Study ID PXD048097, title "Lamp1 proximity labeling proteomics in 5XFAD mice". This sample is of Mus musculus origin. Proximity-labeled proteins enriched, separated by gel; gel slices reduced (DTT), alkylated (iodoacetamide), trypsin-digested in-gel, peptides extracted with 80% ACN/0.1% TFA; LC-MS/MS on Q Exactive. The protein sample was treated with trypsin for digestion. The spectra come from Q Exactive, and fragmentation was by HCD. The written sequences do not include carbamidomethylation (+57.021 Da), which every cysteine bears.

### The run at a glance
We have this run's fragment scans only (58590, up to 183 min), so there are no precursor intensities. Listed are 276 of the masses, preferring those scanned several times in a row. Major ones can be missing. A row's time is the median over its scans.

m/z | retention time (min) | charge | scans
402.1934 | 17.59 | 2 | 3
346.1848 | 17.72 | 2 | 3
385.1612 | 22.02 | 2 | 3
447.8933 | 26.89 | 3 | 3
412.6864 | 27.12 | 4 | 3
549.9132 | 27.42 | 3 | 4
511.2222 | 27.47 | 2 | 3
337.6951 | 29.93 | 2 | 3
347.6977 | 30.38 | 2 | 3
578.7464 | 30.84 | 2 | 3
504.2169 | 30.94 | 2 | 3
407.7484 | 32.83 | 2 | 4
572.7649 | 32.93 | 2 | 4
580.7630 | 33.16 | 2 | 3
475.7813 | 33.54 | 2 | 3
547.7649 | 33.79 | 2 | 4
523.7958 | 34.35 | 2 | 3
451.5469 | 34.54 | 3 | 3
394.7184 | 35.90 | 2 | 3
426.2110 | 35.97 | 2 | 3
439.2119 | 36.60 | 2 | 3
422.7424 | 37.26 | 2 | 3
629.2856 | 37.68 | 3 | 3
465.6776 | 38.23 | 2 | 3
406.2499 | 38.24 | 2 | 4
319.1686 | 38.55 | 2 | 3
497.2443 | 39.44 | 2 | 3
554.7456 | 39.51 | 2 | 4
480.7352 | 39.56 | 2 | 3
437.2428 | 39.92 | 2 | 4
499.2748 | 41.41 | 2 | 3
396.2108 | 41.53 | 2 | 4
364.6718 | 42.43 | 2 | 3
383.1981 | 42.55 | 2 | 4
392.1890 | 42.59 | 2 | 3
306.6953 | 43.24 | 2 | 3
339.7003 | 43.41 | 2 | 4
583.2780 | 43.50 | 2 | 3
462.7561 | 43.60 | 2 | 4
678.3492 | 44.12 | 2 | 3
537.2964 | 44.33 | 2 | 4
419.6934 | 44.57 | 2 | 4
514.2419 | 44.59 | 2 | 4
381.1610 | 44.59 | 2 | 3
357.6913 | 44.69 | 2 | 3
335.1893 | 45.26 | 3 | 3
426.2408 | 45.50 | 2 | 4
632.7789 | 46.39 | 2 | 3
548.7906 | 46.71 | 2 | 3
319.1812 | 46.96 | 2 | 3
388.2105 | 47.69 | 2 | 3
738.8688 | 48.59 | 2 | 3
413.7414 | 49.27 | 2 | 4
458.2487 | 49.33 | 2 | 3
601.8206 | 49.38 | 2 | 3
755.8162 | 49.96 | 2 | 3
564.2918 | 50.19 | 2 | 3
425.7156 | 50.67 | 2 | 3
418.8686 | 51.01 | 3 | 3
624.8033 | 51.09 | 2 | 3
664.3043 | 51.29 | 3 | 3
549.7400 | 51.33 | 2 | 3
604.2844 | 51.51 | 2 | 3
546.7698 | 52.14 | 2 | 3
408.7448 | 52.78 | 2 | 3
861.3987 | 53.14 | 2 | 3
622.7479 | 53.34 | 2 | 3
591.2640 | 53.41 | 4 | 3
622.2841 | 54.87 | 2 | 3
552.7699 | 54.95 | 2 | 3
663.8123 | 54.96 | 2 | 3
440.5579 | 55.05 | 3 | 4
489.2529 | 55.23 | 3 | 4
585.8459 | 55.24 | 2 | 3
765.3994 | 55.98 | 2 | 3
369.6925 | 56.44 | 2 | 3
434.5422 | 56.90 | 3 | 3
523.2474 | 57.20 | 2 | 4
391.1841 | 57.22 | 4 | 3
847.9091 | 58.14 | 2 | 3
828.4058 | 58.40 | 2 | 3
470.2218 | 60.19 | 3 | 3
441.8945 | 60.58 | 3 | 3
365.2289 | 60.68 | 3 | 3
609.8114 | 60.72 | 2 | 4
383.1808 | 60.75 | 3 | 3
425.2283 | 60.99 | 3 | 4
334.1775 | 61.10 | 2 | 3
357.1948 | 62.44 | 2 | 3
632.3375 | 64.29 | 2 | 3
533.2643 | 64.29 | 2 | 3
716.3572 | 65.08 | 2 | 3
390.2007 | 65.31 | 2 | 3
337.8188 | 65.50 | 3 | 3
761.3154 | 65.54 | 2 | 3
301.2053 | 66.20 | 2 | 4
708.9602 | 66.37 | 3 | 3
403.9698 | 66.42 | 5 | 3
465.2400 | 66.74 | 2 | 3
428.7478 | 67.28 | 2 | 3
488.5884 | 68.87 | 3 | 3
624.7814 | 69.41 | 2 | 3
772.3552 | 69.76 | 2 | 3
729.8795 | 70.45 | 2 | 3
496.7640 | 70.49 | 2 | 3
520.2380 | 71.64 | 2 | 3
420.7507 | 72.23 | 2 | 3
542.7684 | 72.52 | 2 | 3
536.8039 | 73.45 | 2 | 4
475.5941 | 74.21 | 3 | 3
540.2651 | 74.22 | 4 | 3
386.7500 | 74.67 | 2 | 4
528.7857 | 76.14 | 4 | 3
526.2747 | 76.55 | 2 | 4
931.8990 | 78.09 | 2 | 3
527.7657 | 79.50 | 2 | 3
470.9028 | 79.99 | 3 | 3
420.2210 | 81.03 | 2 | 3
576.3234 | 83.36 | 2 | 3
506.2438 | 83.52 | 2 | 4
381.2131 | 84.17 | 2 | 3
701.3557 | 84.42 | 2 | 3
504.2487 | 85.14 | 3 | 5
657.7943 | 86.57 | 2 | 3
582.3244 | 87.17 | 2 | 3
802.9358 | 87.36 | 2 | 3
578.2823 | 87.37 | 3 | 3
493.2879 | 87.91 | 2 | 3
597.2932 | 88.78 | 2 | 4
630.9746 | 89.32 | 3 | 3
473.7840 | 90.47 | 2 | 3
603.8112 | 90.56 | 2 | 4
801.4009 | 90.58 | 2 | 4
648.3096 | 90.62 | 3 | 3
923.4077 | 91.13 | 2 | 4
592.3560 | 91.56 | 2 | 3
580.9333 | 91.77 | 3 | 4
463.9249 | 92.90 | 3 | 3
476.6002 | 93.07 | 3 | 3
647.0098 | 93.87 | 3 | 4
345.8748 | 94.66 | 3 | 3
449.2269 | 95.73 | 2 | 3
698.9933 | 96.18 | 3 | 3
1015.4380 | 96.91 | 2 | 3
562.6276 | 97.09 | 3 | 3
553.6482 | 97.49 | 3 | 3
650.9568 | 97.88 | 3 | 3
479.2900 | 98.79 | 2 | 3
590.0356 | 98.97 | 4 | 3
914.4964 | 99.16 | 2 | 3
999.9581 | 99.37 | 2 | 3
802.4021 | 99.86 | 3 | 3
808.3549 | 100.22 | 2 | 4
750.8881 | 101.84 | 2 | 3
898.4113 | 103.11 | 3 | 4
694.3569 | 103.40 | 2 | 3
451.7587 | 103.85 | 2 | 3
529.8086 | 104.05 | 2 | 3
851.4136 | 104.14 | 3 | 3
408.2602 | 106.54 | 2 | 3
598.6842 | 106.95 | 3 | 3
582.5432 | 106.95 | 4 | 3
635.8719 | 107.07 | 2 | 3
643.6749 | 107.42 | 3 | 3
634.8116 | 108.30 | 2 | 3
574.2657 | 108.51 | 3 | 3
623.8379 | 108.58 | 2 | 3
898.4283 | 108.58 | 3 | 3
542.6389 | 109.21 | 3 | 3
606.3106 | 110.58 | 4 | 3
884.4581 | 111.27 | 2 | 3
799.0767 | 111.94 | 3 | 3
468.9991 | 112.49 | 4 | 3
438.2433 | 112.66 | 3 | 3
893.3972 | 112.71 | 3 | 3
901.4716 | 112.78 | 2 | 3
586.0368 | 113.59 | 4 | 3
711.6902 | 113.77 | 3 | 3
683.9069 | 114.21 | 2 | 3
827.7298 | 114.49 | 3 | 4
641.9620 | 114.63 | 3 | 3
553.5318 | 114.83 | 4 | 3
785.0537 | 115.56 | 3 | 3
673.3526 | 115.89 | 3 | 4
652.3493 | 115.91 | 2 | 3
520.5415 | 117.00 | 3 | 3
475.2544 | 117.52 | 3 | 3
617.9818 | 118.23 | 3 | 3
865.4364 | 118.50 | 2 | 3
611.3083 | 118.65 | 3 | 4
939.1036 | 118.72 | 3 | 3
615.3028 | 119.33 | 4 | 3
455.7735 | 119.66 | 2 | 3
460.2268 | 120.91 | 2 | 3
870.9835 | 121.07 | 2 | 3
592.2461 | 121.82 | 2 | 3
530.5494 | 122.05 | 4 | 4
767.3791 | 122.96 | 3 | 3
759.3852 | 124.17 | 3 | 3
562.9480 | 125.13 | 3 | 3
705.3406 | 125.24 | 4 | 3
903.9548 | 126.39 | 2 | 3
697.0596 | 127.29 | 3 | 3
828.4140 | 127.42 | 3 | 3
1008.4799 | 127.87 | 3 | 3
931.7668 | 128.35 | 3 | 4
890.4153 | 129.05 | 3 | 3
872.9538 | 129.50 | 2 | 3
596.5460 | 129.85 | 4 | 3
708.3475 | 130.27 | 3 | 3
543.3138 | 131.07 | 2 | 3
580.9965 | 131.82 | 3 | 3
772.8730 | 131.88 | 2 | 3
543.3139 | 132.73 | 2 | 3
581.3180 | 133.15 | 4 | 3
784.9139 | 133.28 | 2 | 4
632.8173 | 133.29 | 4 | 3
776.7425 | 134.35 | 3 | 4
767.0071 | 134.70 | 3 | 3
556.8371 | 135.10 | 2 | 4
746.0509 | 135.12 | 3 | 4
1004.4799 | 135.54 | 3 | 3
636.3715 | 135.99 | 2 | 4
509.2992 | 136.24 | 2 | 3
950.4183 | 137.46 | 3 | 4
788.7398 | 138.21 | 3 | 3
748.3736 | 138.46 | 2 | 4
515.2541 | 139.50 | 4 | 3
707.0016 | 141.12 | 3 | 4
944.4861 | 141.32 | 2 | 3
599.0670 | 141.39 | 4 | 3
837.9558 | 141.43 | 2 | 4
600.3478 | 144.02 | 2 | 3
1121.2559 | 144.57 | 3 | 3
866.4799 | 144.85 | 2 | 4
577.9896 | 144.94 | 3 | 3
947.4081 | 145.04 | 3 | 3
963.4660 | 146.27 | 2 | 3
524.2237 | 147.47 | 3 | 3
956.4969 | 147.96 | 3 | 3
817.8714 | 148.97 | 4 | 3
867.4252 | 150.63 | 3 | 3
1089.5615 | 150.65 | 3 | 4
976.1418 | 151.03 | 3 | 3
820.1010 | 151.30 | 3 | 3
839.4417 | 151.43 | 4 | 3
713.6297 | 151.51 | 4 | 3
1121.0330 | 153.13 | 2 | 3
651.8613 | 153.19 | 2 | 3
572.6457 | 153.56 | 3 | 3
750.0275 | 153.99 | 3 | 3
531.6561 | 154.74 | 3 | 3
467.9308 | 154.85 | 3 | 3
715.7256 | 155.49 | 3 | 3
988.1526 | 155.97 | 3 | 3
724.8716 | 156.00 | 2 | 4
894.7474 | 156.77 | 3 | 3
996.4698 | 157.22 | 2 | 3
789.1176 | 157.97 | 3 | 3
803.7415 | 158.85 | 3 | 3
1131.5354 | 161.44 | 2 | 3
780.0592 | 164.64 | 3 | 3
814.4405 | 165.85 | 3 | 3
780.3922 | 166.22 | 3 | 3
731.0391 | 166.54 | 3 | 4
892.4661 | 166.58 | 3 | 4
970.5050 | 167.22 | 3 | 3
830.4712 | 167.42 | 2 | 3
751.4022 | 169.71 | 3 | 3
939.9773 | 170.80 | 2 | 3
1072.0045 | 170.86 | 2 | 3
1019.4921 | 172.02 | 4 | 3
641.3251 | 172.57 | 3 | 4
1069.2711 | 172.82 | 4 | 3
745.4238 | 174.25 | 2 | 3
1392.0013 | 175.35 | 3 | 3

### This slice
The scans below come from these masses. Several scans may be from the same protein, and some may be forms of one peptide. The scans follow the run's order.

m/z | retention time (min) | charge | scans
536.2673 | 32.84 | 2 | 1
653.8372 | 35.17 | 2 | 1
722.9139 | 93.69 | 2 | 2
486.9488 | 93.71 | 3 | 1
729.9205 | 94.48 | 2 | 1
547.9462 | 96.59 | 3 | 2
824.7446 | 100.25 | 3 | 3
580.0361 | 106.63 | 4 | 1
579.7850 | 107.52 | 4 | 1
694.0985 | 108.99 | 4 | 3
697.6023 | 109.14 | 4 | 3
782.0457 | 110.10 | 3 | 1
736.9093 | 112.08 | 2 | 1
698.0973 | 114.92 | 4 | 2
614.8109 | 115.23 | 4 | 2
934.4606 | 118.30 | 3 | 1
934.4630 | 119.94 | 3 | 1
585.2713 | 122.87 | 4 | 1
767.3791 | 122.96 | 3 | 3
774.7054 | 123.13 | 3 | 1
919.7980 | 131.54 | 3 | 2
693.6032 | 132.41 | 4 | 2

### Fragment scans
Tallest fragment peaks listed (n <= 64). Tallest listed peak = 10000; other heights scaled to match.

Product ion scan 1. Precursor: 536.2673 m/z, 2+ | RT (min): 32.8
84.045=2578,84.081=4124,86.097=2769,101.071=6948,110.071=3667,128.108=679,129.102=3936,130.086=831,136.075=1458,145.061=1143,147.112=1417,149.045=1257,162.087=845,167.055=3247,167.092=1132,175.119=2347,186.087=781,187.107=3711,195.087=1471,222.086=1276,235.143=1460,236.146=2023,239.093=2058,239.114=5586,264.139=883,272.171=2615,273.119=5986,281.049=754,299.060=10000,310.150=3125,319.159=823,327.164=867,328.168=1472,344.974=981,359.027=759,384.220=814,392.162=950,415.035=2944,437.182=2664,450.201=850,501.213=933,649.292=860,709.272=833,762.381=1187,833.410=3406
Annotation: 147.112 = y1+ +K, 319.159 = y3+ +GD, 450.201 = y4+ +M, 649.292 = y6+ +QA, 762.381 = y7+ +I, 833.410 = y8+ +A, 239.114 = b2+ +TH, 310.150 = b3+ +A, 129.102 = y1-H2O+, 130.086 = y1-NH3+, 384.220 = int. AIQA, 84.045 = Imm-Q-NH3, 84.081 = Imm-K-NH3, 86.097 = Imm-L/I, 101.071 = Imm-Q, 110.071 = Imm-H
Call: THAIQAMGDK
Estimated confidence: 99%

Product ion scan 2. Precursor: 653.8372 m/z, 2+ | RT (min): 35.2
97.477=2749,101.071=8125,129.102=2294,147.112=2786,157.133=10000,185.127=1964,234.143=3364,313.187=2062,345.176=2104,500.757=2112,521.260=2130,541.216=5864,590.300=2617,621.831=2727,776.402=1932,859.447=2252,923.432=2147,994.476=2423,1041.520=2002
Annotation: 147.112 = y1+ +K, 234.143 = y2+ +S, 776.402 = y7+, 923.432 = y8+ +M[Oxidation], 994.476 = y9+ +A, 185.127 = b2+ +AI, 313.187 = b3+ +Q, 129.102 = y1-H2O+, 345.176 = y3-H2O+, 859.447 = y8-CH4SO+, 157.133 = a2+, 621.831 = p-CH4SO++, 101.071 = Imm-Q
Call: AIQAM[Oxidation]GDKIESK
Estimated confidence: 99%

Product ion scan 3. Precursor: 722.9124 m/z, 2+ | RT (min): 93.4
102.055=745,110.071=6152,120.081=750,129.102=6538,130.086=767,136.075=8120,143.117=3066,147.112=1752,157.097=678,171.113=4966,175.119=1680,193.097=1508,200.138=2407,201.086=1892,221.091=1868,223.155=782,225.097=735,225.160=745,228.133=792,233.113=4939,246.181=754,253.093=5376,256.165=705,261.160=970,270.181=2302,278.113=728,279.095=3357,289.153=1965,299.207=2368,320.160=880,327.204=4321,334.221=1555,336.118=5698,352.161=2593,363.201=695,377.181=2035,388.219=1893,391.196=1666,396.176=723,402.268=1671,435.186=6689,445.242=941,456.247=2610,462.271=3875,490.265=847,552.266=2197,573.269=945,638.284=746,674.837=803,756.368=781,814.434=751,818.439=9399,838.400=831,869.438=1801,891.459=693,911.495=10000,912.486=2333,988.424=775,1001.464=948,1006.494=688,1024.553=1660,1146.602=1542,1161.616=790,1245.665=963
Annotation: 147.112 = y1+ +K, 246.181 = y2+ +V, 402.268 = y4+ +GV, 818.439 = y8+, 1146.602 = y11+ +NTI, 1245.665 = y12+ +V, 200.138 = b2+ +AK, 299.207 = b3+ +V, 129.102 = y1-H2O+, 130.086 = y1-NH3+, 911.495 = b9-NH3+, 456.247 = b9-NH3++, 256.165 = int. GVV, 120.081 = Imm-F
Call: AKVNTIPGFDGVVK
Estimated confidence: 90%

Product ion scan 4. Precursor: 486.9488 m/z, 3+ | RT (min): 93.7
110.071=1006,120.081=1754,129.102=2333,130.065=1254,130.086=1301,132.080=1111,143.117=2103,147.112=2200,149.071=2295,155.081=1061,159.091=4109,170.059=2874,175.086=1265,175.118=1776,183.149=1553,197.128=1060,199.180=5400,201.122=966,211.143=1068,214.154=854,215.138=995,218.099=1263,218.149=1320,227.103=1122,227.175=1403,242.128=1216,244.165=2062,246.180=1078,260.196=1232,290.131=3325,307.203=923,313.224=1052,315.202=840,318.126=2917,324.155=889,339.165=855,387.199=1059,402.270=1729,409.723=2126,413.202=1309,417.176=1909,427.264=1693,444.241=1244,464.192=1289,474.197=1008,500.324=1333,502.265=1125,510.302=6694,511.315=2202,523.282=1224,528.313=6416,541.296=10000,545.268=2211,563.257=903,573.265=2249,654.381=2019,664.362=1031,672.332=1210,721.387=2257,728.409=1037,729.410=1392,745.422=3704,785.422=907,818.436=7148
Compared with scan 3, the neutral mass is about 14.01 Da heavier. Shared peaks include that scan's y1+, y2+, y4+ and y8+. Shifted by that mass: scan 3's b2+ to 214.154, b3+ to 313.224.
Annotation: 147.112 = y1+ +K, 246.180 = y2+ +V, 402.270 = y4+ +GV, 664.362 = y6+ +FD, 721.387 = y7+ +G, 818.436 = y8+ +P, 409.723 = y8++, 214.154 = b2+ +AK[Methyl], 313.224 = b3+ +V, 427.264 = b4+ +N, 528.313 = b5+ +T, 129.102 = y1-H2O+, 130.086 = y1-NH3+, 197.128 = b2-NH3+, 510.302 = b5-H2O+, 417.176 = int. PGFD, 474.197 = int. PGFDG, 573.265 = int. PGFDGV, 120.081 = Imm-F
Call: AK[Methyl]VNTIPGFDGVVK
Estimated confidence: 90%

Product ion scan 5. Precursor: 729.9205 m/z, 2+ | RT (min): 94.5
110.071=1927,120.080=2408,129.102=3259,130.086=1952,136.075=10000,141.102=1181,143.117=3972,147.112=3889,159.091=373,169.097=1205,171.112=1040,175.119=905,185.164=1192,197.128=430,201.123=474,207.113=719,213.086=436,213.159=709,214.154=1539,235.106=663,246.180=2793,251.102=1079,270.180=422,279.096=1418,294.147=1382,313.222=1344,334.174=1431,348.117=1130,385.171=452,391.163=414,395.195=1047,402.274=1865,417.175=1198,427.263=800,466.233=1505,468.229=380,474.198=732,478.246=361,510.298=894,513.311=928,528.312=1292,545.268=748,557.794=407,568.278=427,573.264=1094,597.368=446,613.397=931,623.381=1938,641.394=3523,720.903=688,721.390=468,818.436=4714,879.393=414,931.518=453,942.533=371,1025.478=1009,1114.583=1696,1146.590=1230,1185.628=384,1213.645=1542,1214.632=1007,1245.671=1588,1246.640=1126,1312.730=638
The same neutral mass as scan 4, at another charge. Shared peaks include that scan's b3+, b4+, b5+, y1+, y2+, y4+, y7+ and y8+.
Annotation: 147.112 = y1+ +K, 246.180 = y2+ +V, 402.274 = y4+ +GV, 721.390 = y7+ +GFD, 818.436 = y8+ +P, 931.518 = y9+ +I, 1245.671 = y12+ +VNT, 214.154 = b2+ +AK[Methyl], 313.222 = b3+ +V, 427.263 = b4+ +N, 528.312 = b5+ +T, 641.394 = b6+ +I, 942.533 = b9+ +PGF, 1114.583 = b11+ +DG, 557.794 = b11++, 1213.645 = b12+ +V, 1312.730 = b13+ +V, 129.102 = y1-H2O+, 130.086 = y1-NH3+, 197.128 = b2-NH3+, 510.298 = b5-H2O+, 623.381 = b6-H2O+, 613.397 = a6+, 720.903 = p-H2O++, 417.175 = int. PGFD, 474.198 = int. PGFDG, 573.264 = int. PGFDGV, 120.080 = Imm-F
Call: AK[Methyl]VNTIPGFDGVVK
Estimated confidence: 90%

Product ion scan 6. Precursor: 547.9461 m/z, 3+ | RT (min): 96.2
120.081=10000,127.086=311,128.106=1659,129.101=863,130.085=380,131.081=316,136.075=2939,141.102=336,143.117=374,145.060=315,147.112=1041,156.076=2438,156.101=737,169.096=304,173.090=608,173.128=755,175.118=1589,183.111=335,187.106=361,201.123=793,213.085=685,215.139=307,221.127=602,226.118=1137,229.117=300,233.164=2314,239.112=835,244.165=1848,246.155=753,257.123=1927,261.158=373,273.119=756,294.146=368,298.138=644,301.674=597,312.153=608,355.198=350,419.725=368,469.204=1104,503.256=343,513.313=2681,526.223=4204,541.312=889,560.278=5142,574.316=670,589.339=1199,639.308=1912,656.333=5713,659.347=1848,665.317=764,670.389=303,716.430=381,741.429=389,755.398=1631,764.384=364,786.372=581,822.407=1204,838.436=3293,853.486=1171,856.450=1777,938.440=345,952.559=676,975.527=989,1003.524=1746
Annotation: 156.076 = y1+ +H, 257.123 = y2+ +T, 469.204 = y4+ +PD, 526.223 = y5+ +G, 639.308 = y6+ +I, 786.372 = y7+ +F, 541.312 = b5+, 656.333 = b6+ +D, 755.398 = b7+ +V, 856.450 = b8+ +T, 1003.524 = b9+ +F, 239.112 = y2-H2O+, 127.086 = b2-NH3++, 838.436 = b8-H2O+, 419.725 = b8-H2O++, 513.313 = a5+, 975.527 = a9+, 173.128 = int. VT-CO, 183.111 = int. VT-H2O, 201.123 = int. VT, 213.085 = int. PD, 233.164 = int. FI-CO, 261.158 = int. FI, 120.081 = Imm-F
Call: RLAAEDVTFIGPDTH
Estimated confidence: 99%

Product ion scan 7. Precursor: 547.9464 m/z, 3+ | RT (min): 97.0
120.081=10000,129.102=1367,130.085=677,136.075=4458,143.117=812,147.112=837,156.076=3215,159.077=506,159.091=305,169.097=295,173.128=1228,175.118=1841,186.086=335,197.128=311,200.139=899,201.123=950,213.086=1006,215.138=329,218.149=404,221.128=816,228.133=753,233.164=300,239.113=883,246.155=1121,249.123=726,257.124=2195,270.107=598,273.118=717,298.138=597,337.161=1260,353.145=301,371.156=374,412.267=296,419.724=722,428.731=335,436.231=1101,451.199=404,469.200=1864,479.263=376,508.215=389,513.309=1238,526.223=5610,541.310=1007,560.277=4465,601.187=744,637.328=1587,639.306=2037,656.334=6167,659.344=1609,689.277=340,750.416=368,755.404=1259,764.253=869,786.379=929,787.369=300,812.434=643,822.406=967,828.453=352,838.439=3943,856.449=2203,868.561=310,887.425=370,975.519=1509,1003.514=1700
Same precursor as scan 6. The peaks in common include scan 6's b8+, b9+, y1+, y2+, y4+, y5+, y6+ and y7+.
Annotation: 156.076 = y1+ +H, 257.124 = y2+ +T, 469.200 = y4+ +PD, 526.223 = y5+ +G, 639.306 = y6+ +I, 786.379 = y7+ +F, 887.425 = y8+ +T, 412.267 = b4+, 541.310 = b5+ +E, 656.334 = b6+ +D, 755.404 = b7+ +V, 856.449 = b8+ +T, 428.731 = b8++, 1003.514 = b9+ +F, 239.113 = y2-H2O+, 451.199 = y4-H2O+, 508.215 = y5-H2O+, 838.439 = b8-H2O+, 419.724 = b8-H2O++, 513.309 = a5+, 828.453 = a8+, 975.519 = a9+, 173.128 = int. VT-CO, 201.123 = int. VT, 213.086 = int. PD, 221.128 = int. TF-CO, 249.123 = int. TF, 270.107 = int. GPD, 371.156 = int. GPDT, 120.081 = Imm-F
Call: RLAAEDVTFIGPDTH
Estimated confidence: 99%

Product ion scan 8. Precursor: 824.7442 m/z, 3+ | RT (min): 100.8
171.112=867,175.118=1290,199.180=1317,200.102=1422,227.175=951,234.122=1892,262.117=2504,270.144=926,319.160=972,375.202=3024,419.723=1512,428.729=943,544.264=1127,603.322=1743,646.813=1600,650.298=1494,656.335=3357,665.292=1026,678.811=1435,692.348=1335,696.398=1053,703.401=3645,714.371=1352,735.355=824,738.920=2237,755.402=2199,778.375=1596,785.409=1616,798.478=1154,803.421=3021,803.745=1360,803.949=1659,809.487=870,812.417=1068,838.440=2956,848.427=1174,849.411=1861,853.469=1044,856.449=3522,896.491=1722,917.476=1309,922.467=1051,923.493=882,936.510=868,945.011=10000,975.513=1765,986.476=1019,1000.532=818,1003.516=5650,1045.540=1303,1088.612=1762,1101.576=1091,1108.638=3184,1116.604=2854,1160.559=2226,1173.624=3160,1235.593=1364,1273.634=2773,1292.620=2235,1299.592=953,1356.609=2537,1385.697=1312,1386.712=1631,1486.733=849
Compared with scan 7, this peptide measures about 830.39 Da heavier. Recurring here: scan 7's b6+, b7+, b8+, b8++ and b9+. Shifted by that mass: that scan's y1+ to 986.476 (y9+ here), y4+ to 1299.592 (y12+ here), y5+ to 1356.609 (y13+ here).
Annotation: 319.160 = y3+ +GDK, 665.292 = y6+ +QAM[Oxidation], 778.375 = y7+ +I, 849.411 = y8+ +A, 986.476 = y9+ +H, 544.264 = y10++ +T, 1299.592 = y12+ +PD, 650.298 = y12++, 1356.609 = y13+ +G, 678.811 = y13++, 735.355 = y14++ +I, 656.335 = b6+, 755.402 = b7+ +V, 856.449 = b8+ +T, 428.729 = b8++, 1003.516 = b9+ +F, 1116.604 = b10+ +I, 1173.624 = b11+ +G, 1385.697 = b13+ +PD, 1486.733 = b14+ +T, 812.417 = b15++ +H, 714.371 = y7-CH4SO+, 785.409 = y8-CH4SO+, 922.467 = y9-CH4SO+, 1235.593 = y12-CH4SO+, 1292.620 = y13-CH4SO+, 646.813 = y13-CH4SO++, 838.440 = b8-H2O+, 419.723 = b8-H2O++, 1088.612 = a10+, 1386.712 = b13+ isotope
Call: RLAAEDVTFIGPDTHAIQAM[Oxidation]GDK
Estimated confidence: 99%

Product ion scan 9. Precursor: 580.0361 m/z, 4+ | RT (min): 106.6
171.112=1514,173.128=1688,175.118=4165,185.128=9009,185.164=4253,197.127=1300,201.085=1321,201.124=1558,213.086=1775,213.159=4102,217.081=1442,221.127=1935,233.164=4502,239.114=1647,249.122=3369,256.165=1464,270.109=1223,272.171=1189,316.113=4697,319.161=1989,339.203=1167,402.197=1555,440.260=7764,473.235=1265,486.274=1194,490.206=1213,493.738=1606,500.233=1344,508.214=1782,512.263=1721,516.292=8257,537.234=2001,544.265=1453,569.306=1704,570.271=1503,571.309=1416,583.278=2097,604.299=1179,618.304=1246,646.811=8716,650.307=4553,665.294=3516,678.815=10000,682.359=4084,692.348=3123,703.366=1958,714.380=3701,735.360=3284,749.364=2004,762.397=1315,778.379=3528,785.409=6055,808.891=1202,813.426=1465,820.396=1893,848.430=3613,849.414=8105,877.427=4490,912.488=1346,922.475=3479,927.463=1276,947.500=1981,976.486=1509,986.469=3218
Annotation: 319.161 = y3+ +GDK, 537.234 = y5+ +AM[Oxidation], 665.294 = y6+ +Q, 778.379 = y7+ +I, 849.414 = y8+ +A, 986.469 = y9+ +H, 493.738 = y9++, 544.265 = y10++ +T, 650.307 = y12++ +PD, 678.815 = y13++ +G, 735.360 = y14++ +I, 808.891 = y15++ +F, 185.128 = b2+ +LA, 256.165 = b3+ +A, 500.233 = b5+ +ED, 402.197 = y4-CH4SO+, 473.235 = y5-CH4SO+, 714.380 = y7-CH4SO+, 922.475 = y9-CH4SO+, 512.263 = y10-CH4SO++, 618.304 = y12-CH4SO++, 646.811 = y13-CH4SO++, 270.109 = int. GPD, 316.113 = int. AED
Call: LAAEDVTFIGPDTHAIQAM[Oxidation]GDK isolated at M+1
Estimated confidence: 99%

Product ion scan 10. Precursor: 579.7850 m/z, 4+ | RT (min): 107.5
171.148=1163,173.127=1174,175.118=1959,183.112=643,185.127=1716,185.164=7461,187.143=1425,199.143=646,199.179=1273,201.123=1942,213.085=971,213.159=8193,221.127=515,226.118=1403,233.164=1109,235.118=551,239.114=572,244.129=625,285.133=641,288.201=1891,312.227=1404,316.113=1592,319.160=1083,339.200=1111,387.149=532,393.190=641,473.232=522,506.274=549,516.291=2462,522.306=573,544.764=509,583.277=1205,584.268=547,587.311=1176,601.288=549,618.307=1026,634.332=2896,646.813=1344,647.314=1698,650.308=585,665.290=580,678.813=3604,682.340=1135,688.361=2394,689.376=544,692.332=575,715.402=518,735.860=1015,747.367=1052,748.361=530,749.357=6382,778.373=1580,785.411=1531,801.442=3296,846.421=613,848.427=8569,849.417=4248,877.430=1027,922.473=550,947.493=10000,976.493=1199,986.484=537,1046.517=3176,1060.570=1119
Against scan 8, the neutral mass is about 156.10 Da lighter. Shared peaks include scan 8's y3+, y6+, y7+, y8+, y9+, y12++ and y13++.
Annotation: 319.160 = y3+ +GDK, 665.290 = y6+ +QAM[Oxidation], 778.373 = y7+ +I, 849.417 = y8+ +A, 986.484 = y9+ +H, 650.308 = y12++ +PDT, 678.813 = y13++ +G, 185.127 = b2+ +LA, 244.129 = y2-H2O+, 473.232 = y5-CH4SO+, 785.411 = y8-CH4SO+, 922.473 = y9-CH4SO+, 618.307 = y12-CH4SO++, 646.813 = y13-CH4SO++, 682.340 = b7-H2O+, 647.314 = y13-CH4SO++ isotope
Call: LAAEDVTFIGPDTHAIQAM[Oxidation]GDK
Estimated confidence: 90%

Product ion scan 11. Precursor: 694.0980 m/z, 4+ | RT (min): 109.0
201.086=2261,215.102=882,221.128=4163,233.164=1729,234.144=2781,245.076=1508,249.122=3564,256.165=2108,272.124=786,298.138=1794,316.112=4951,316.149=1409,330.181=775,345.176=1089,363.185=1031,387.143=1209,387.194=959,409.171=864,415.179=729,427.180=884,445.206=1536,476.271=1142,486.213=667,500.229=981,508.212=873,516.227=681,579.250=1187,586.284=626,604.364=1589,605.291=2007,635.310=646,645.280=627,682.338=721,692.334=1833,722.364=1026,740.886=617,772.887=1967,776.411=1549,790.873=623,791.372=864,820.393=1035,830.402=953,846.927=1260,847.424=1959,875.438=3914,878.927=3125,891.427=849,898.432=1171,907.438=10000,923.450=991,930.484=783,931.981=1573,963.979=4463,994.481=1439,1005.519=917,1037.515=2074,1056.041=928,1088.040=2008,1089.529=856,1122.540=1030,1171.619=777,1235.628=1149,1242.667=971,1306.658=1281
Relative to scan 10, this peptide measures about 457.25 Da heavier. Shifted by that mass, divided by the ion's charge: that scan's y3+ to 776.411 (y7+ here), y6+ to 1122.540 (y10+ here), y7+ to 1235.628 (y11+ here), y8+ to 1306.658 (y12+ here), y12++ to 878.927 (y16++ here).
Annotation: 234.144 = y2+ +SK, 363.185 = y3+ +E, 476.271 = y4+ +I, 604.364 = y5+ +K, 776.411 = y7+ +GD, 923.450 = y8+ +M[Oxidation], 994.481 = y9+ +A, 1122.540 = y10+ +Q, 1235.628 = y11+ +I, 1306.658 = y12+ +A, 722.364 = y13++ +H, 772.887 = y14++ +T, 830.402 = y15++ +D, 878.927 = y16++ +P, 586.284 = y16+++, 907.438 = y17++ +G, 605.291 = y17+++, 963.979 = y18++ +I, 1037.515 = y19++ +F, 1088.040 = y20++ +T, 256.165 = b3+ +LAA, 500.229 = b5+ +ED, 847.424 = b8+ +VTF, 345.176 = y3-H2O+, 930.484 = y9-CH4SO+, 1242.667 = y12-CH4SO+, 740.886 = y14-CH4SO++, 846.927 = y16-CH4SO++, 875.438 = y17-CH4SO++, 898.432 = y17-H2O++, 931.981 = y18-CH4SO++, 1005.519 = y19-CH4SO++, 1056.041 = y20-CH4SO++, 682.338 = b7-H2O+, 201.086 = int. AE, 215.102 = int. DV, 221.128 = int. TF-CO, 245.076 = int. ED, 249.122 = int. TF, 272.124 = int. AAE, 298.138 = int. DVT-H2O, 316.112 = int. AED, 316.149 = int. DVT, 415.179 = int. AEDV, 635.310 = int. PDTHAI
Call: LAAEDVTFIGPDTHAIQAM[Oxidation]GDKIESK
Estimated confidence: 99%

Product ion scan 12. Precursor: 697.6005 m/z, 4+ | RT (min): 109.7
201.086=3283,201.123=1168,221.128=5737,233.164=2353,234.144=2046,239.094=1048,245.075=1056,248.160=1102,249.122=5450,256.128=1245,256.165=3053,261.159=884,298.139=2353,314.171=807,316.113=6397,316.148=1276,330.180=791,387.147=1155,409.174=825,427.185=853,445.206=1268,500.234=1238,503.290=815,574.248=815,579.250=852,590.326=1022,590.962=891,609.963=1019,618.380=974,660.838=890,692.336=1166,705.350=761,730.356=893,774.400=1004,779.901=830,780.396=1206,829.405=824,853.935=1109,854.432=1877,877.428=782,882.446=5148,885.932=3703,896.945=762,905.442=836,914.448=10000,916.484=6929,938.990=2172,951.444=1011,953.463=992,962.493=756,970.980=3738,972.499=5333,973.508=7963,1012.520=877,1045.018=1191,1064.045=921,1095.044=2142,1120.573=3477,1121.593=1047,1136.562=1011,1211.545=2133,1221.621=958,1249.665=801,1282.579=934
Annotation: 234.144 = y2+ +SK, 618.380 = y5+ +K[Methyl]IE, 1136.562 = y10+, 1249.665 = y11+ +I, 660.838 = y12++ +A, 779.901 = y14++ +TH, 885.932 = y16++ +PD, 590.962 = y16+++, 914.448 = y17++ +G, 609.963 = y17+++, 970.980 = y18++ +I, 1095.044 = y20++ +TF, 730.356 = y20+++, 256.165 = b3+ +LAA, 500.234 = b5+ +ED, 853.935 = y16-CH4SO++, 877.428 = y16-NH3++, 882.446 = y17-CH4SO++, 905.442 = y17-H2O++, 938.990 = y18-CH4SO++, 962.493 = y18-NH3++, 829.405 = b8-H2O+, 298.139 = int. DVT-H2O, 316.113 = int. AED, 316.148 = int. DVT, 387.147 = int. AAED, 780.396 = y14++ isotope, 854.432 = y16-CH4SO++ isotope
Call: LAAEDVTFIGPDTHAIQAM[Oxidation]GDK[Methyl]IESK
Estimated confidence: 30%
Next best: LAAEDVTFIGPDTHAIQAM[Oxidation]GDKIE[Methyl]SK (5%)
Same sequence; the site is what is uncertain.

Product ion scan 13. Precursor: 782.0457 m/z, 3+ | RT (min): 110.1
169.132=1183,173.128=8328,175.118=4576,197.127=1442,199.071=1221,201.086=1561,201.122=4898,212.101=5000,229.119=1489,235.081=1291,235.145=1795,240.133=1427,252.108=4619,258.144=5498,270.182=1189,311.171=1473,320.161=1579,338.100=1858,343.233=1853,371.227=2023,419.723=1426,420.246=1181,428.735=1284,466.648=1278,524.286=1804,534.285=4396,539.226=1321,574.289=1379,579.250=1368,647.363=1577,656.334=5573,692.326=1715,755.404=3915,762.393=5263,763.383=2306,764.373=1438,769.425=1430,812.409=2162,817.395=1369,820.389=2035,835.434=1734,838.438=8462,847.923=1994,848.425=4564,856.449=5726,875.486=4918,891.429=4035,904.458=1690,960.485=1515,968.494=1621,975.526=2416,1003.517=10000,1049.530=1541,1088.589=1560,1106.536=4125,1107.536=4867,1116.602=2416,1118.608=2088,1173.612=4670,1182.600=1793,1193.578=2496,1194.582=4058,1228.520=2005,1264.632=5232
Against scan 8, the neutral mass is about 128.10 Da lighter. Shared peaks include that scan's b6+, b7+, b8+, b8++, b9+, b10+, b11+ and b15++. Shifted by that mass: that scan's y13+ to 1228.520 (y12+ here).
Annotation: 338.100 = y3+ +M[Oxidation]GD, 1228.520 = y12+, 656.334 = b6+, 755.404 = b7+ +V, 856.449 = b8+ +T, 428.735 = b8++, 1003.517 = b9+ +F, 1116.602 = b10+ +I, 1173.612 = b11+ +G, 812.409 = b15++, 847.923 = b16++ +A, 904.458 = b17++ +I, 968.494 = b18++ +Q, 524.286 = b5-NH3+, 320.161 = b6-NH3++, 838.438 = b8-H2O+, 419.723 = b8-H2O++, 975.526 = a9+
Call: RLAAEDVTFIGPDTHAIQAM[Oxidation]GD
Estimated confidence: 99%

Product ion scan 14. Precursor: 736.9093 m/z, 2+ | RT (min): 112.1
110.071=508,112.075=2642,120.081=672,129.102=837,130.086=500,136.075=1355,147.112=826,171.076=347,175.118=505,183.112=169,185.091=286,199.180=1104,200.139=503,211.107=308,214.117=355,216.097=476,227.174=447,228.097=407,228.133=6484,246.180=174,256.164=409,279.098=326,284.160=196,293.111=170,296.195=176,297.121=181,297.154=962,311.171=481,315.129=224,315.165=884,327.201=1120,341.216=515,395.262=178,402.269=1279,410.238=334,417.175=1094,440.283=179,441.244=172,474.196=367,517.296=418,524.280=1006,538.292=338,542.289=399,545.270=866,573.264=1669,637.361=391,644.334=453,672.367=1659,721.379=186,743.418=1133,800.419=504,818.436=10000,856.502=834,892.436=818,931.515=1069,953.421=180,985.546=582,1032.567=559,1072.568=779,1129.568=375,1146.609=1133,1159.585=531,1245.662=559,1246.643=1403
Against scan 3, the neutral mass is about 27.99 Da heavier. Recurring here: that scan's y1+, y2+, y4+, y8+ and y11+. Shifted by that mass: that scan's b2+ to 228.133, b3+ to 327.201.
Annotation: 147.112 = y1+ +K, 246.180 = y2+ +V, 402.269 = y4+ +GV, 517.296 = y5+ +D, 721.379 = y7+ +GF, 818.436 = y8+ +P, 931.515 = y9+ +I, 1032.567 = y10+ +T, 1146.609 = y11+ +N, 228.133 = b2+ +AK[Formyl], 327.201 = b3+ +V, 441.244 = b4+ +N, 542.289 = b5+ +T, 129.102 = y1-H2O+, 130.086 = y1-NH3+, 800.419 = y8-H2O+, 211.107 = b2-NH3+, 524.280 = b5-H2O+, 637.361 = b6-H2O+, 200.139 = a2+, 214.117 = int. VN, 216.097 = int. NT, 256.164 = int. K[Formyl]V, 297.154 = int. VNT-H2O, 315.165 = int. VNT, 417.175 = int. PGFD, 474.196 = int. PGFDG, 573.264 = int. PGFDGV, 120.081 = Imm-F
Call: AK[Formyl]VNTIPGFDGVVK
Estimated confidence: 85%

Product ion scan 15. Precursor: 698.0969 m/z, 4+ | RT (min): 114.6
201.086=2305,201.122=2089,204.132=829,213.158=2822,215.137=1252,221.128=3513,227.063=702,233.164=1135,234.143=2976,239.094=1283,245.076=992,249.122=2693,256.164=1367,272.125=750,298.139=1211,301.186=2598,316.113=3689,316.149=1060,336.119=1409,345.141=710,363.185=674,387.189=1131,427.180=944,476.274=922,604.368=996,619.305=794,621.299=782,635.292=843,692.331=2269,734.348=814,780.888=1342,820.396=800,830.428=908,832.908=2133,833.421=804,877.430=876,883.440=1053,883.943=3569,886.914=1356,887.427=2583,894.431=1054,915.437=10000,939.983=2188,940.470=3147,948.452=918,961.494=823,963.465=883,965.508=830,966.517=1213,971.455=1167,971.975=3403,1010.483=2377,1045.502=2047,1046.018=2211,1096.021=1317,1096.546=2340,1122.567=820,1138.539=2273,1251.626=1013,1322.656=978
Compared with scan 11, this peptide measures about 16.00 Da heavier. Shared peaks include scan 11's b3+, y2+, y3+, y4+ and y5+. Shifted by that mass, divided by the ion's charge: scan 11's y9+ to 1010.483, y10+ to 1138.539, y11+ to 1251.626, y12+ to 1322.656, y14++ to 780.888.
Annotation: 234.143 = y2+ +SK, 363.185 = y3+ +E, 476.274 = y4+ +I, 604.368 = y5+ +K, 1010.483 = y9+, 1138.539 = y10+ +Q, 1251.626 = y11+ +I, 1322.656 = y12+ +A, 780.888 = y14++ +TH, 886.914 = y16++ +PD, 915.437 = y17++ +G, 971.975 = y18++ +I, 1045.502 = y19++ +F, 1096.021 = y20++ +T, 256.164 = b3+ +LAA, 734.348 = b14++, 963.465 = y18-NH3++, 1096.546 = b11-H2O+, 272.125 = int. AAE, 298.139 = int. DVT-H2O, 316.113 = int. AED, 316.149 = int. DVT
Call: LAAEDVTFIGPDTHAIQAM[Dioxidation]GDKIESK
Estimated confidence: 85%

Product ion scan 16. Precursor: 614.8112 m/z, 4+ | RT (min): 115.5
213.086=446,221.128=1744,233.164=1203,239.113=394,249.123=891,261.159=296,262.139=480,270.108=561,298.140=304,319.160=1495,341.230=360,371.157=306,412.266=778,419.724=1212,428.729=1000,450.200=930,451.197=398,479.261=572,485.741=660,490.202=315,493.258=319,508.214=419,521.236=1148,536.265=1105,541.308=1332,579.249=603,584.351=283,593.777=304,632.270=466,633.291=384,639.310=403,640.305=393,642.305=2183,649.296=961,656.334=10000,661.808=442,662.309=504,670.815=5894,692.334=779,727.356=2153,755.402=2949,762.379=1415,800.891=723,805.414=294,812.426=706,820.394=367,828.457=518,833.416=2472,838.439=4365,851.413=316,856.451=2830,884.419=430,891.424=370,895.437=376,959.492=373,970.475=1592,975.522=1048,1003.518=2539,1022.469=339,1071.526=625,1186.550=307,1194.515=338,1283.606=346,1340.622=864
Against scan 8, the neutral mass is about 16.00 Da lighter. Shared peaks include that scan's b6+, b7+, b8+, b8++, b9+ and y3+. Shifted by that mass, divided by the ion's charge: scan 8's y6+ to 649.296, y7+ to 762.379, y8+ to 833.416, y9+ to 970.475, y10++ to 536.265.
Annotation: 262.139 = y2+ +DK, 319.160 = y3+ +G, 450.200 = y4+ +M, 521.236 = y5+ +A, 649.296 = y6+ +Q, 762.379 = y7+ +I, 833.416 = y8+ +A, 970.475 = y9+ +H, 485.741 = y9++, 1071.526 = y10+ +T, 536.265 = y10++, 1186.550 = y11+ +D, 593.777 = y11++, 1283.606 = y12+ +P, 642.305 = y12++, 1340.622 = y13+ +G, 670.815 = y13++, 727.356 = y14++ +I, 800.891 = y15++ +F, 851.413 = y16++ +T, 639.310 = y18+++ +DV, 341.230 = b3+ +RLA, 412.266 = b4+ +A, 541.308 = b5+ +E, 656.334 = b6+ +D, 755.402 = b7+ +V, 856.451 = b8+ +T, 428.729 = b8++, 1003.518 = b9+ +F, 632.270 = y6-NH3+, 661.808 = y13-H2O++, 838.439 = b8-H2O+, 419.724 = b8-H2O++, 493.258 = b9-H2O++, 959.492 = b18-H2O++, 828.457 = a8+, 975.522 = a9+, 213.086 = int. PD, 221.128 = int. TF-CO, 233.164 = int. FI-CO, 239.113 = int. TH, 249.123 = int. TF, 261.159 = int. FI, 270.108 = int. GPD, 371.157 = int. GPDT, 662.309 = y13-H2O++ isotope
Call: RLAAEDVTFIGPDTHAIQAMGDK
Estimated confidence: 99%

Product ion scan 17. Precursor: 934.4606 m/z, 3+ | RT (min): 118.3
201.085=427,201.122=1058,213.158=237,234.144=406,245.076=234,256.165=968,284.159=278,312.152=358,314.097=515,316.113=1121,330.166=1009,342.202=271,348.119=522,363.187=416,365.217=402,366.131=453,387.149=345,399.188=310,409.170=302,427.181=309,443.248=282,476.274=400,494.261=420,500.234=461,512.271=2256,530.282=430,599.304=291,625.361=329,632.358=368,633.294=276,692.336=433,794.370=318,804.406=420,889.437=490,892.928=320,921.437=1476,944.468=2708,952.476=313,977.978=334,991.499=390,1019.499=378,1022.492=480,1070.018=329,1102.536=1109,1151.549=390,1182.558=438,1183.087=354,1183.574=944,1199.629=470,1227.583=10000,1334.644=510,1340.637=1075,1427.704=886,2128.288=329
Relative to scan 11, the neutral mass is about 28.00 Da heavier. The peaks in common include scan 11's b3+, b5+, y2+, y3+ and y4+. Moved by the same mass, divided by the ion's charge: that scan's y5+ to 632.358, y7+ to 804.406, y9+ to 1022.492, y12+ to 1334.644, y16++ to 892.928.
Annotation: 234.144 = y2+ +SK, 363.187 = y3+ +E, 476.274 = y4+ +I, 632.358 = y5+ +K[Formyl], 804.406 = y7+ +GD, 1022.492 = y9+ +AM[Oxidation], 1334.644 = y12+ +AIQ, 892.928 = y16++, 921.437 = y17++ +G, 977.978 = y18++ +I, 256.165 = b3+ +LAA, 500.234 = b5+ +ED, 599.304 = b6+ +V, 1199.629 = y11-CH4SO+, 889.437 = y17-CH4SO++
Call: LAAEDVTFIGPDTHAIQAM[Oxidation]GDK[Formyl]IESK
Estimated confidence: 90%

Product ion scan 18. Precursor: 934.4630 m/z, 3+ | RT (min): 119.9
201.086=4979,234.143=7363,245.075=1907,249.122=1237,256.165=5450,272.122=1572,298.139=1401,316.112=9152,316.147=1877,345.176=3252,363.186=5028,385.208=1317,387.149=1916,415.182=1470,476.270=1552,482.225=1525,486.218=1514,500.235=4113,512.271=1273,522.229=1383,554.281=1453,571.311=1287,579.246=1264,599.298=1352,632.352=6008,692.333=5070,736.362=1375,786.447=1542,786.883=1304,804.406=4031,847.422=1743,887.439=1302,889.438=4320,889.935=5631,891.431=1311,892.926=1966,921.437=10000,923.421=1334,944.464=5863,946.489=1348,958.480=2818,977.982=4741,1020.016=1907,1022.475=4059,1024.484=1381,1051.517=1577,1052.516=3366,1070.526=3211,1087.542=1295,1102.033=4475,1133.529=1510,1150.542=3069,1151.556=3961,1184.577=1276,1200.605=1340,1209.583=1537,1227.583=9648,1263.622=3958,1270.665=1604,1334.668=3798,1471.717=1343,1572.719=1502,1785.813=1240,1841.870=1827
Same precursor as scan 17, but 2 min later. Shared peaks include scan 17's y4+, y5+, y7+, y9+, y12+, y16++, y17++ and y18++.
Annotation: 234.143 = y2+ +SK, 363.186 = y3+ +E, 476.270 = y4+ +I, 632.352 = y5+ +K[Formyl], 804.406 = y7+ +GD, 1022.475 = y9+ +AM[Oxidation], 1150.542 = y10+ +Q, 1263.622 = y11+ +I, 1334.668 = y12+ +A, 1471.717 = y13+ +H, 736.362 = y13++, 786.883 = y14++ +T, 892.926 = y16++ +PD, 1841.870 = y17+ +G, 921.437 = y17++, 977.982 = y18++ +I, 1051.517 = y19++ +F, 1102.033 = y20++ +T, 1151.556 = y21++ +V, 256.165 = b3+ +LAA, 385.208 = b4+ +E, 500.235 = b5+ +D, 599.298 = b6+ +V, 847.422 = b8+ +TF, 345.176 = y3-H2O+, 887.439 = y8-CH4SO+, 958.480 = y9-CH4SO+, 1133.529 = y10-NH3+, 1270.665 = y12-CH4SO+, 889.438 = y17-CH4SO++, 482.225 = b5-H2O+, 571.311 = a6+, 201.086 = int. AE, 245.075 = int. ED, 249.122 = int. TF, 272.122 = int. DK[Formyl], 316.112 = int. AED, 387.149 = int. AAED, 415.182 = int. AEDV, 522.229 = int. PDTHA, 889.935 = y17-CH4SO++ isotope
Call: LAAEDVTFIGPDTHAIQAM[Oxidation]GDK[Formyl]IESK
Estimated confidence: 90%

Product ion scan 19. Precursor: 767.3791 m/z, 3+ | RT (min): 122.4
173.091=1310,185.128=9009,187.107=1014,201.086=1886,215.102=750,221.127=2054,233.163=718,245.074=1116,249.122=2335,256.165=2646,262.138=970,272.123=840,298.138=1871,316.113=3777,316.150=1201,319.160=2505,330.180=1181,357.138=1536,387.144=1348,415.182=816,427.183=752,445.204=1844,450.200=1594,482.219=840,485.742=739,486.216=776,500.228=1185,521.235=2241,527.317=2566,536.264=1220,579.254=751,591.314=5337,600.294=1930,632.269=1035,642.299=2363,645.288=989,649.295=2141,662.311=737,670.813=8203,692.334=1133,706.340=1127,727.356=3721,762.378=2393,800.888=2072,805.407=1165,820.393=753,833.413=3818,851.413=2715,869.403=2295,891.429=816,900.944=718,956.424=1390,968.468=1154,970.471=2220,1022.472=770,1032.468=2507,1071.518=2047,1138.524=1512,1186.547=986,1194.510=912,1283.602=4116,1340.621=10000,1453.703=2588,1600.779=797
Against scan 10, this peptide measures about 16.00 Da lighter. Shared peaks include scan 10's b2+ and y3+. Shifted by that mass, divided by the ion's charge: that scan's y6+ to 649.295, y7+ to 762.378, y8+ to 833.413, y9+ to 970.471, y12++ to 642.299.
Annotation: 262.138 = y2+ +DK, 319.160 = y3+ +G, 450.200 = y4+ +M, 521.235 = y5+ +A, 649.295 = y6+ +Q, 762.378 = y7+ +I, 833.413 = y8+ +A, 970.471 = y9+ +H, 485.742 = y9++, 1071.518 = y10+ +T, 536.264 = y10++, 1186.547 = y11+ +D, 1283.602 = y12+ +P, 642.299 = y12++, 1340.621 = y13+ +G, 670.813 = y13++, 1453.703 = y14+ +I, 727.356 = y14++, 1600.779 = y15+ +F, 800.888 = y15++, 851.413 = y16++ +T, 900.944 = y17++ +V, 185.128 = b2+ +LA, 256.165 = b3+ +A, 500.228 = b5+ +ED, 632.269 = y6-NH3+, 482.219 = b5-H2O+, 173.091 = int. AE-CO, 187.107 = int. DV-CO, 201.086 = int. AE, 215.102 = int. DV, 221.127 = int. TF-CO, 245.074 = int. ED, 249.122 = int. TF, 272.123 = int. AAE, 298.138 = int. DVT-H2O, 316.113 = int. AED, 316.150 = int. DVT, 415.182 = int. AEDV
Call: LAAEDVTFIGPDTHAIQAMGDK
Estimated confidence: 99%

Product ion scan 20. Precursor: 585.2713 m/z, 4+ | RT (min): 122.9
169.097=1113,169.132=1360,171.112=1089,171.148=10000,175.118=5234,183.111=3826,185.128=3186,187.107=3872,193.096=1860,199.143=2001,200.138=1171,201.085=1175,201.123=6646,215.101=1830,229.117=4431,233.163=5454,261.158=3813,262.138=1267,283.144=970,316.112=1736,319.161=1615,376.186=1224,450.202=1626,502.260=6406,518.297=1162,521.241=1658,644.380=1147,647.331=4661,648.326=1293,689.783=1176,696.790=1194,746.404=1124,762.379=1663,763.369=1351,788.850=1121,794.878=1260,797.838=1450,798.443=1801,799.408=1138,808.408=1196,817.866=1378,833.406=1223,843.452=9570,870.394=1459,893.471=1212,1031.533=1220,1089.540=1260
Annotation: 262.138 = y2+ +DK, 319.161 = y3+ +G, 450.202 = y4+ +M, 521.241 = y5+ +A, 762.379 = y7+ +IQ, 833.406 = y8+ +A, 689.783 = y13++, 870.394 = y16++ +TFI, 185.128 = b2+ +LA, 788.850 = b15++
Call: LAAEDVTFIGPDTHAIQAMGDK with a calcium ion in place of two protons (+37.947 Da) (unlocalised)
Estimated confidence: 40%

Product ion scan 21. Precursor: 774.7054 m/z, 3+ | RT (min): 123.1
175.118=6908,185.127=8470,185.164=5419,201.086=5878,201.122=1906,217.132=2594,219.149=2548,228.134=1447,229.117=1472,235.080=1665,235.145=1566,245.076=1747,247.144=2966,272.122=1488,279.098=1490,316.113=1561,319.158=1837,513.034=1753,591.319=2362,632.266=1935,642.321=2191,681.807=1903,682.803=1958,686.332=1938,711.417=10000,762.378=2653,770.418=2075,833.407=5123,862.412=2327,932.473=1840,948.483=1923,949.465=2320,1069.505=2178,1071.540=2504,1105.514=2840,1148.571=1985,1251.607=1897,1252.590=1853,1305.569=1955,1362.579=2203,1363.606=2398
Annotation: 319.158 = y3+ +GDK, 762.378 = y7+, 833.407 = y8+ +A, 1071.540 = y10+ +TH, 1305.569 = y12+ +PD[Cation:Na], 681.807 = y13++ +G, 862.412 = y16++ +TFI, 1069.505 = y20++, 185.127 = b2+ +LA, 1251.607 = b12+, 632.266 = y6-NH3+, 272.122 = int. AAE, 316.113 = int. AED
Call: LAAEDVTFIGPDTHAIQAMGDK and a sodium ion in place of a proton (+21.982 Da), position not fixed by the fragments
Estimated confidence: 40%

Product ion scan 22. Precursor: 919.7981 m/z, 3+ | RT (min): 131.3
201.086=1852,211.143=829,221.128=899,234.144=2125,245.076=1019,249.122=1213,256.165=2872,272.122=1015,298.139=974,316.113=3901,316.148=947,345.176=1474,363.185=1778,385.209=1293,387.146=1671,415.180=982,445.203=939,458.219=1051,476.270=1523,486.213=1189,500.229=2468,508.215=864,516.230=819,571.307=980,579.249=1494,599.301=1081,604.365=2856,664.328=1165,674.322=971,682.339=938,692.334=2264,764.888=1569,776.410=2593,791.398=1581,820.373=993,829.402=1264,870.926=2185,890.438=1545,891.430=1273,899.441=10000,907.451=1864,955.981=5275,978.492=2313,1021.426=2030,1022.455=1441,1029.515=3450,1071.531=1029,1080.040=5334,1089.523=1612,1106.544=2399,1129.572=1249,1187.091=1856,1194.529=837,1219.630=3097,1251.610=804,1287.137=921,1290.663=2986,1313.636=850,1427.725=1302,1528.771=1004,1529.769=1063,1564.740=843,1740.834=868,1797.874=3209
Against scan 11, the neutral mass is about 15.99 Da lighter. Shared peaks include that scan's b3+, b5+, y2+, y3+, y4+, y5+ and y7+. Moved by the same mass: scan 11's y8+ to 907.451, y9+ to 978.492, y10+ to 1106.544, y11+ to 1219.630, y12+ to 1290.663.
Annotation: 234.144 = y2+ +SK, 363.185 = y3+ +E, 476.270 = y4+ +I, 604.365 = y5+ +K, 776.410 = y7+ +GD, 907.451 = y8+ +M, 978.492 = y9+ +A, 1106.544 = y10+ +Q, 1219.630 = y11+ +I, 1290.663 = y12+ +A, 1427.725 = y13+ +H, 1528.771 = y14+ +T, 764.888 = y14++, 1740.834 = y16+ +PD, 870.926 = y16++, 1797.874 = y17+ +G, 899.441 = y17++, 955.981 = y18++ +I, 1029.515 = y19++ +F, 1080.040 = y20++ +T, 1129.572 = y21++ +V, 1187.091 = y22++ +D, 1251.610 = y23++ +E, 1287.137 = y24++ +A, 256.165 = b3+ +LAA, 385.209 = b4+ +E, 500.229 = b5+ +D, 599.301 = b6+ +V, 890.438 = b17++, 345.176 = y3-H2O+, 1089.523 = y10-NH3+, 1071.531 = y20-NH3++, 1313.636 = y25-H2O++, 682.339 = b7-H2O+, 829.402 = b8-H2O+, 571.307 = a6+, 201.086 = int. AE, 221.128 = int. TF-CO, 245.076 = int. ED, 249.122 = int. TF, 272.122 = int. AAE, 298.139 = int. DVT-H2O, 316.113 = int. AED, 316.148 = int. DVT, 415.180 = int. AEDV, 1529.769 = y14+ isotope
Call: LAAEDVTFIGPDTHAIQAMGDKIESK
Estimated confidence: 99%

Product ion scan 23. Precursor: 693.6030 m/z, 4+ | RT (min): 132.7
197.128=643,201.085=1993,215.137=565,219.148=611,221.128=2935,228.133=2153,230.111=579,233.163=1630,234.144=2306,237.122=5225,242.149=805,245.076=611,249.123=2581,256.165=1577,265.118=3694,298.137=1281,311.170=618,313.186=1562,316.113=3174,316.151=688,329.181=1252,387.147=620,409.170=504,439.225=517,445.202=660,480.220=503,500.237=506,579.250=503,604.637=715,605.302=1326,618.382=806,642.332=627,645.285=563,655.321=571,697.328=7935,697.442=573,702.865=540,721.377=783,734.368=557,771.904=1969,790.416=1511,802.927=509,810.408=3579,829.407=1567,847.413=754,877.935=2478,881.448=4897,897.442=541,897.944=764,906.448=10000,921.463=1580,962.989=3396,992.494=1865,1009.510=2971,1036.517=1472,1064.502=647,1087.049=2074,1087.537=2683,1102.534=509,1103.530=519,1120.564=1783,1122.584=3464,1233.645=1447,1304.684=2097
Relative to scan 22, the neutral mass is about 14.01 Da heavier. The peaks in common include scan 22's b3+, b5+ and y2+. Moved by the same mass: scan 22's y5+ to 618.382, y7+ to 790.416, y8+ to 921.463, y9+ to 992.494, y10+ to 1120.564.
Annotation: 234.144 = y2+ +SK, 618.382 = y5+ +K[Methyl]IE, 790.416 = y7+ +GD, 921.463 = y8+ +M, 992.494 = y9+ +A, 1120.564 = y10+ +Q, 1233.645 = y11+ +I, 1304.684 = y12+ +A, 721.377 = y13++ +H, 771.904 = y14++ +T, 829.407 = y15++ +D, 877.935 = y16++ +P, 906.448 = y17++ +G, 604.637 = y17+++, 962.989 = y18++ +I, 642.332 = y18+++, 1036.517 = y19++ +F, 1087.049 = y20++ +T, 256.165 = b3+ +LAA, 500.237 = b5+ +ED, 847.413 = b8+ +VTF, 734.368 = b14++, 1102.534 = y10-H2O+, 1103.530 = y10-NH3+, 897.442 = y17-H2O++, 897.944 = y17-NH3++, 881.448 = b17-H2O++, 201.085 = int. AE, 221.128 = int. TF-CO, 242.149 = int. IQ, 245.076 = int. ED, 249.123 = int. TF, 298.137 = int. DVT-H2O, 313.186 = int. AIQ, 316.113 = int. AED, 316.151 = int. DVT, 387.147 = int. AAED
Call: LAAEDVTFIGPDTHAIQAMGDK[Methyl]IESK
Estimated confidence: 75%
Next best: LAAEDVTFIGPDTHAIQAMGDKIE[Methyl]SK (15%)
Same sequence; the site is what is uncertain.

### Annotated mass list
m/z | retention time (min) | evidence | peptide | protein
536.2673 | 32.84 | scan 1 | THAIQAMGDK | Pcca
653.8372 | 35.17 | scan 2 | AIQAM[Oxidation]GDKIESK | Pcca
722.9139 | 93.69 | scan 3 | AKVNTIPGFDGVVK | Pcca
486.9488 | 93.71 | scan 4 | AK[Methyl]VNTIPGFDGVVK | Pcca
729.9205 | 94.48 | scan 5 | AK[Methyl]VNTIPGFDGVVK | Pcca
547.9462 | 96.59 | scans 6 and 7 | RLAAEDVTFIGPDTH | Pcca
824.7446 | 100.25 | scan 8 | RLAAEDVTFIGPDTHAIQAM[Oxidation]GDK | Pcca
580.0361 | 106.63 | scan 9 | LAAEDVTFIGPDTHAIQAM[Oxidation]GDK isolated at M+1 | Pcca
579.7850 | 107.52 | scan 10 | LAAEDVTFIGPDTHAIQAM[Oxidation]GDK | Pcca
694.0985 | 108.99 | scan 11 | LAAEDVTFIGPDTHAIQAM[Oxidation]GDKIESK | Pcca
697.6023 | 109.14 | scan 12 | LAAEDVTFIGPDTHAIQAM[Oxidation]GDK[Methyl]IESK (only a guess) | Pcca, if the peptide is right
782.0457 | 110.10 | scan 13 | RLAAEDVTFIGPDTHAIQAM[Oxidation]GD | Pcca
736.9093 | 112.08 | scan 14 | AK[Formyl]VNTIPGFDGVVK | Pcca
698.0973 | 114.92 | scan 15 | LAAEDVTFIGPDTHAIQAM[Dioxidation]GDKIESK | Pcca
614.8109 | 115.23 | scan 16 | RLAAEDVTFIGPDTHAIQAMGDK | Pcca
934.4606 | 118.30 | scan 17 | LAAEDVTFIGPDTHAIQAM[Oxidation]GDK[Formyl]IESK | Pcca
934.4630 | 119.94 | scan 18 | LAAEDVTFIGPDTHAIQAM[Oxidation]GDK[Formyl]IESK | Pcca
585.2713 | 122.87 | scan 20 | LAAEDVTFIGPDTHAIQAMGDK with a calcium ion in place of two protons (+37.947 Da); the site is not settled (only a guess) | Pcca, if the peptide is right
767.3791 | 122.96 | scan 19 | LAAEDVTFIGPDTHAIQAMGDK | Pcca
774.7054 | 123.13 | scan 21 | LAAEDVTFIGPDTHAIQAMGDK and a sodium ion in place of a proton (+21.982 Da), position not fixed by the fragments (only a guess) | Pcca, if the peptide is right
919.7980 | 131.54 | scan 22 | LAAEDVTFIGPDTHAIQAMGDKIESK | Pcca
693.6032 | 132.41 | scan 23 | LAAEDVTFIGPDTHAIQAMGDK[Methyl]IESK (site uncertain) | Pcca

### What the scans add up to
- Scans 1, 2, 3, 4, 5, 6, 7, 8, 9, 10, 11, 13, 14, 15, 16, 17, 18, 19, 22 and 23: 8 peptides of Propionyl-CoA carboxylase alpha chain, mitochondrial (Pcca, Q91ZA3). These scans cover residues 151-177 and 183-196 of its 724 residues. Scans 12, 20 and 21 may belong here too.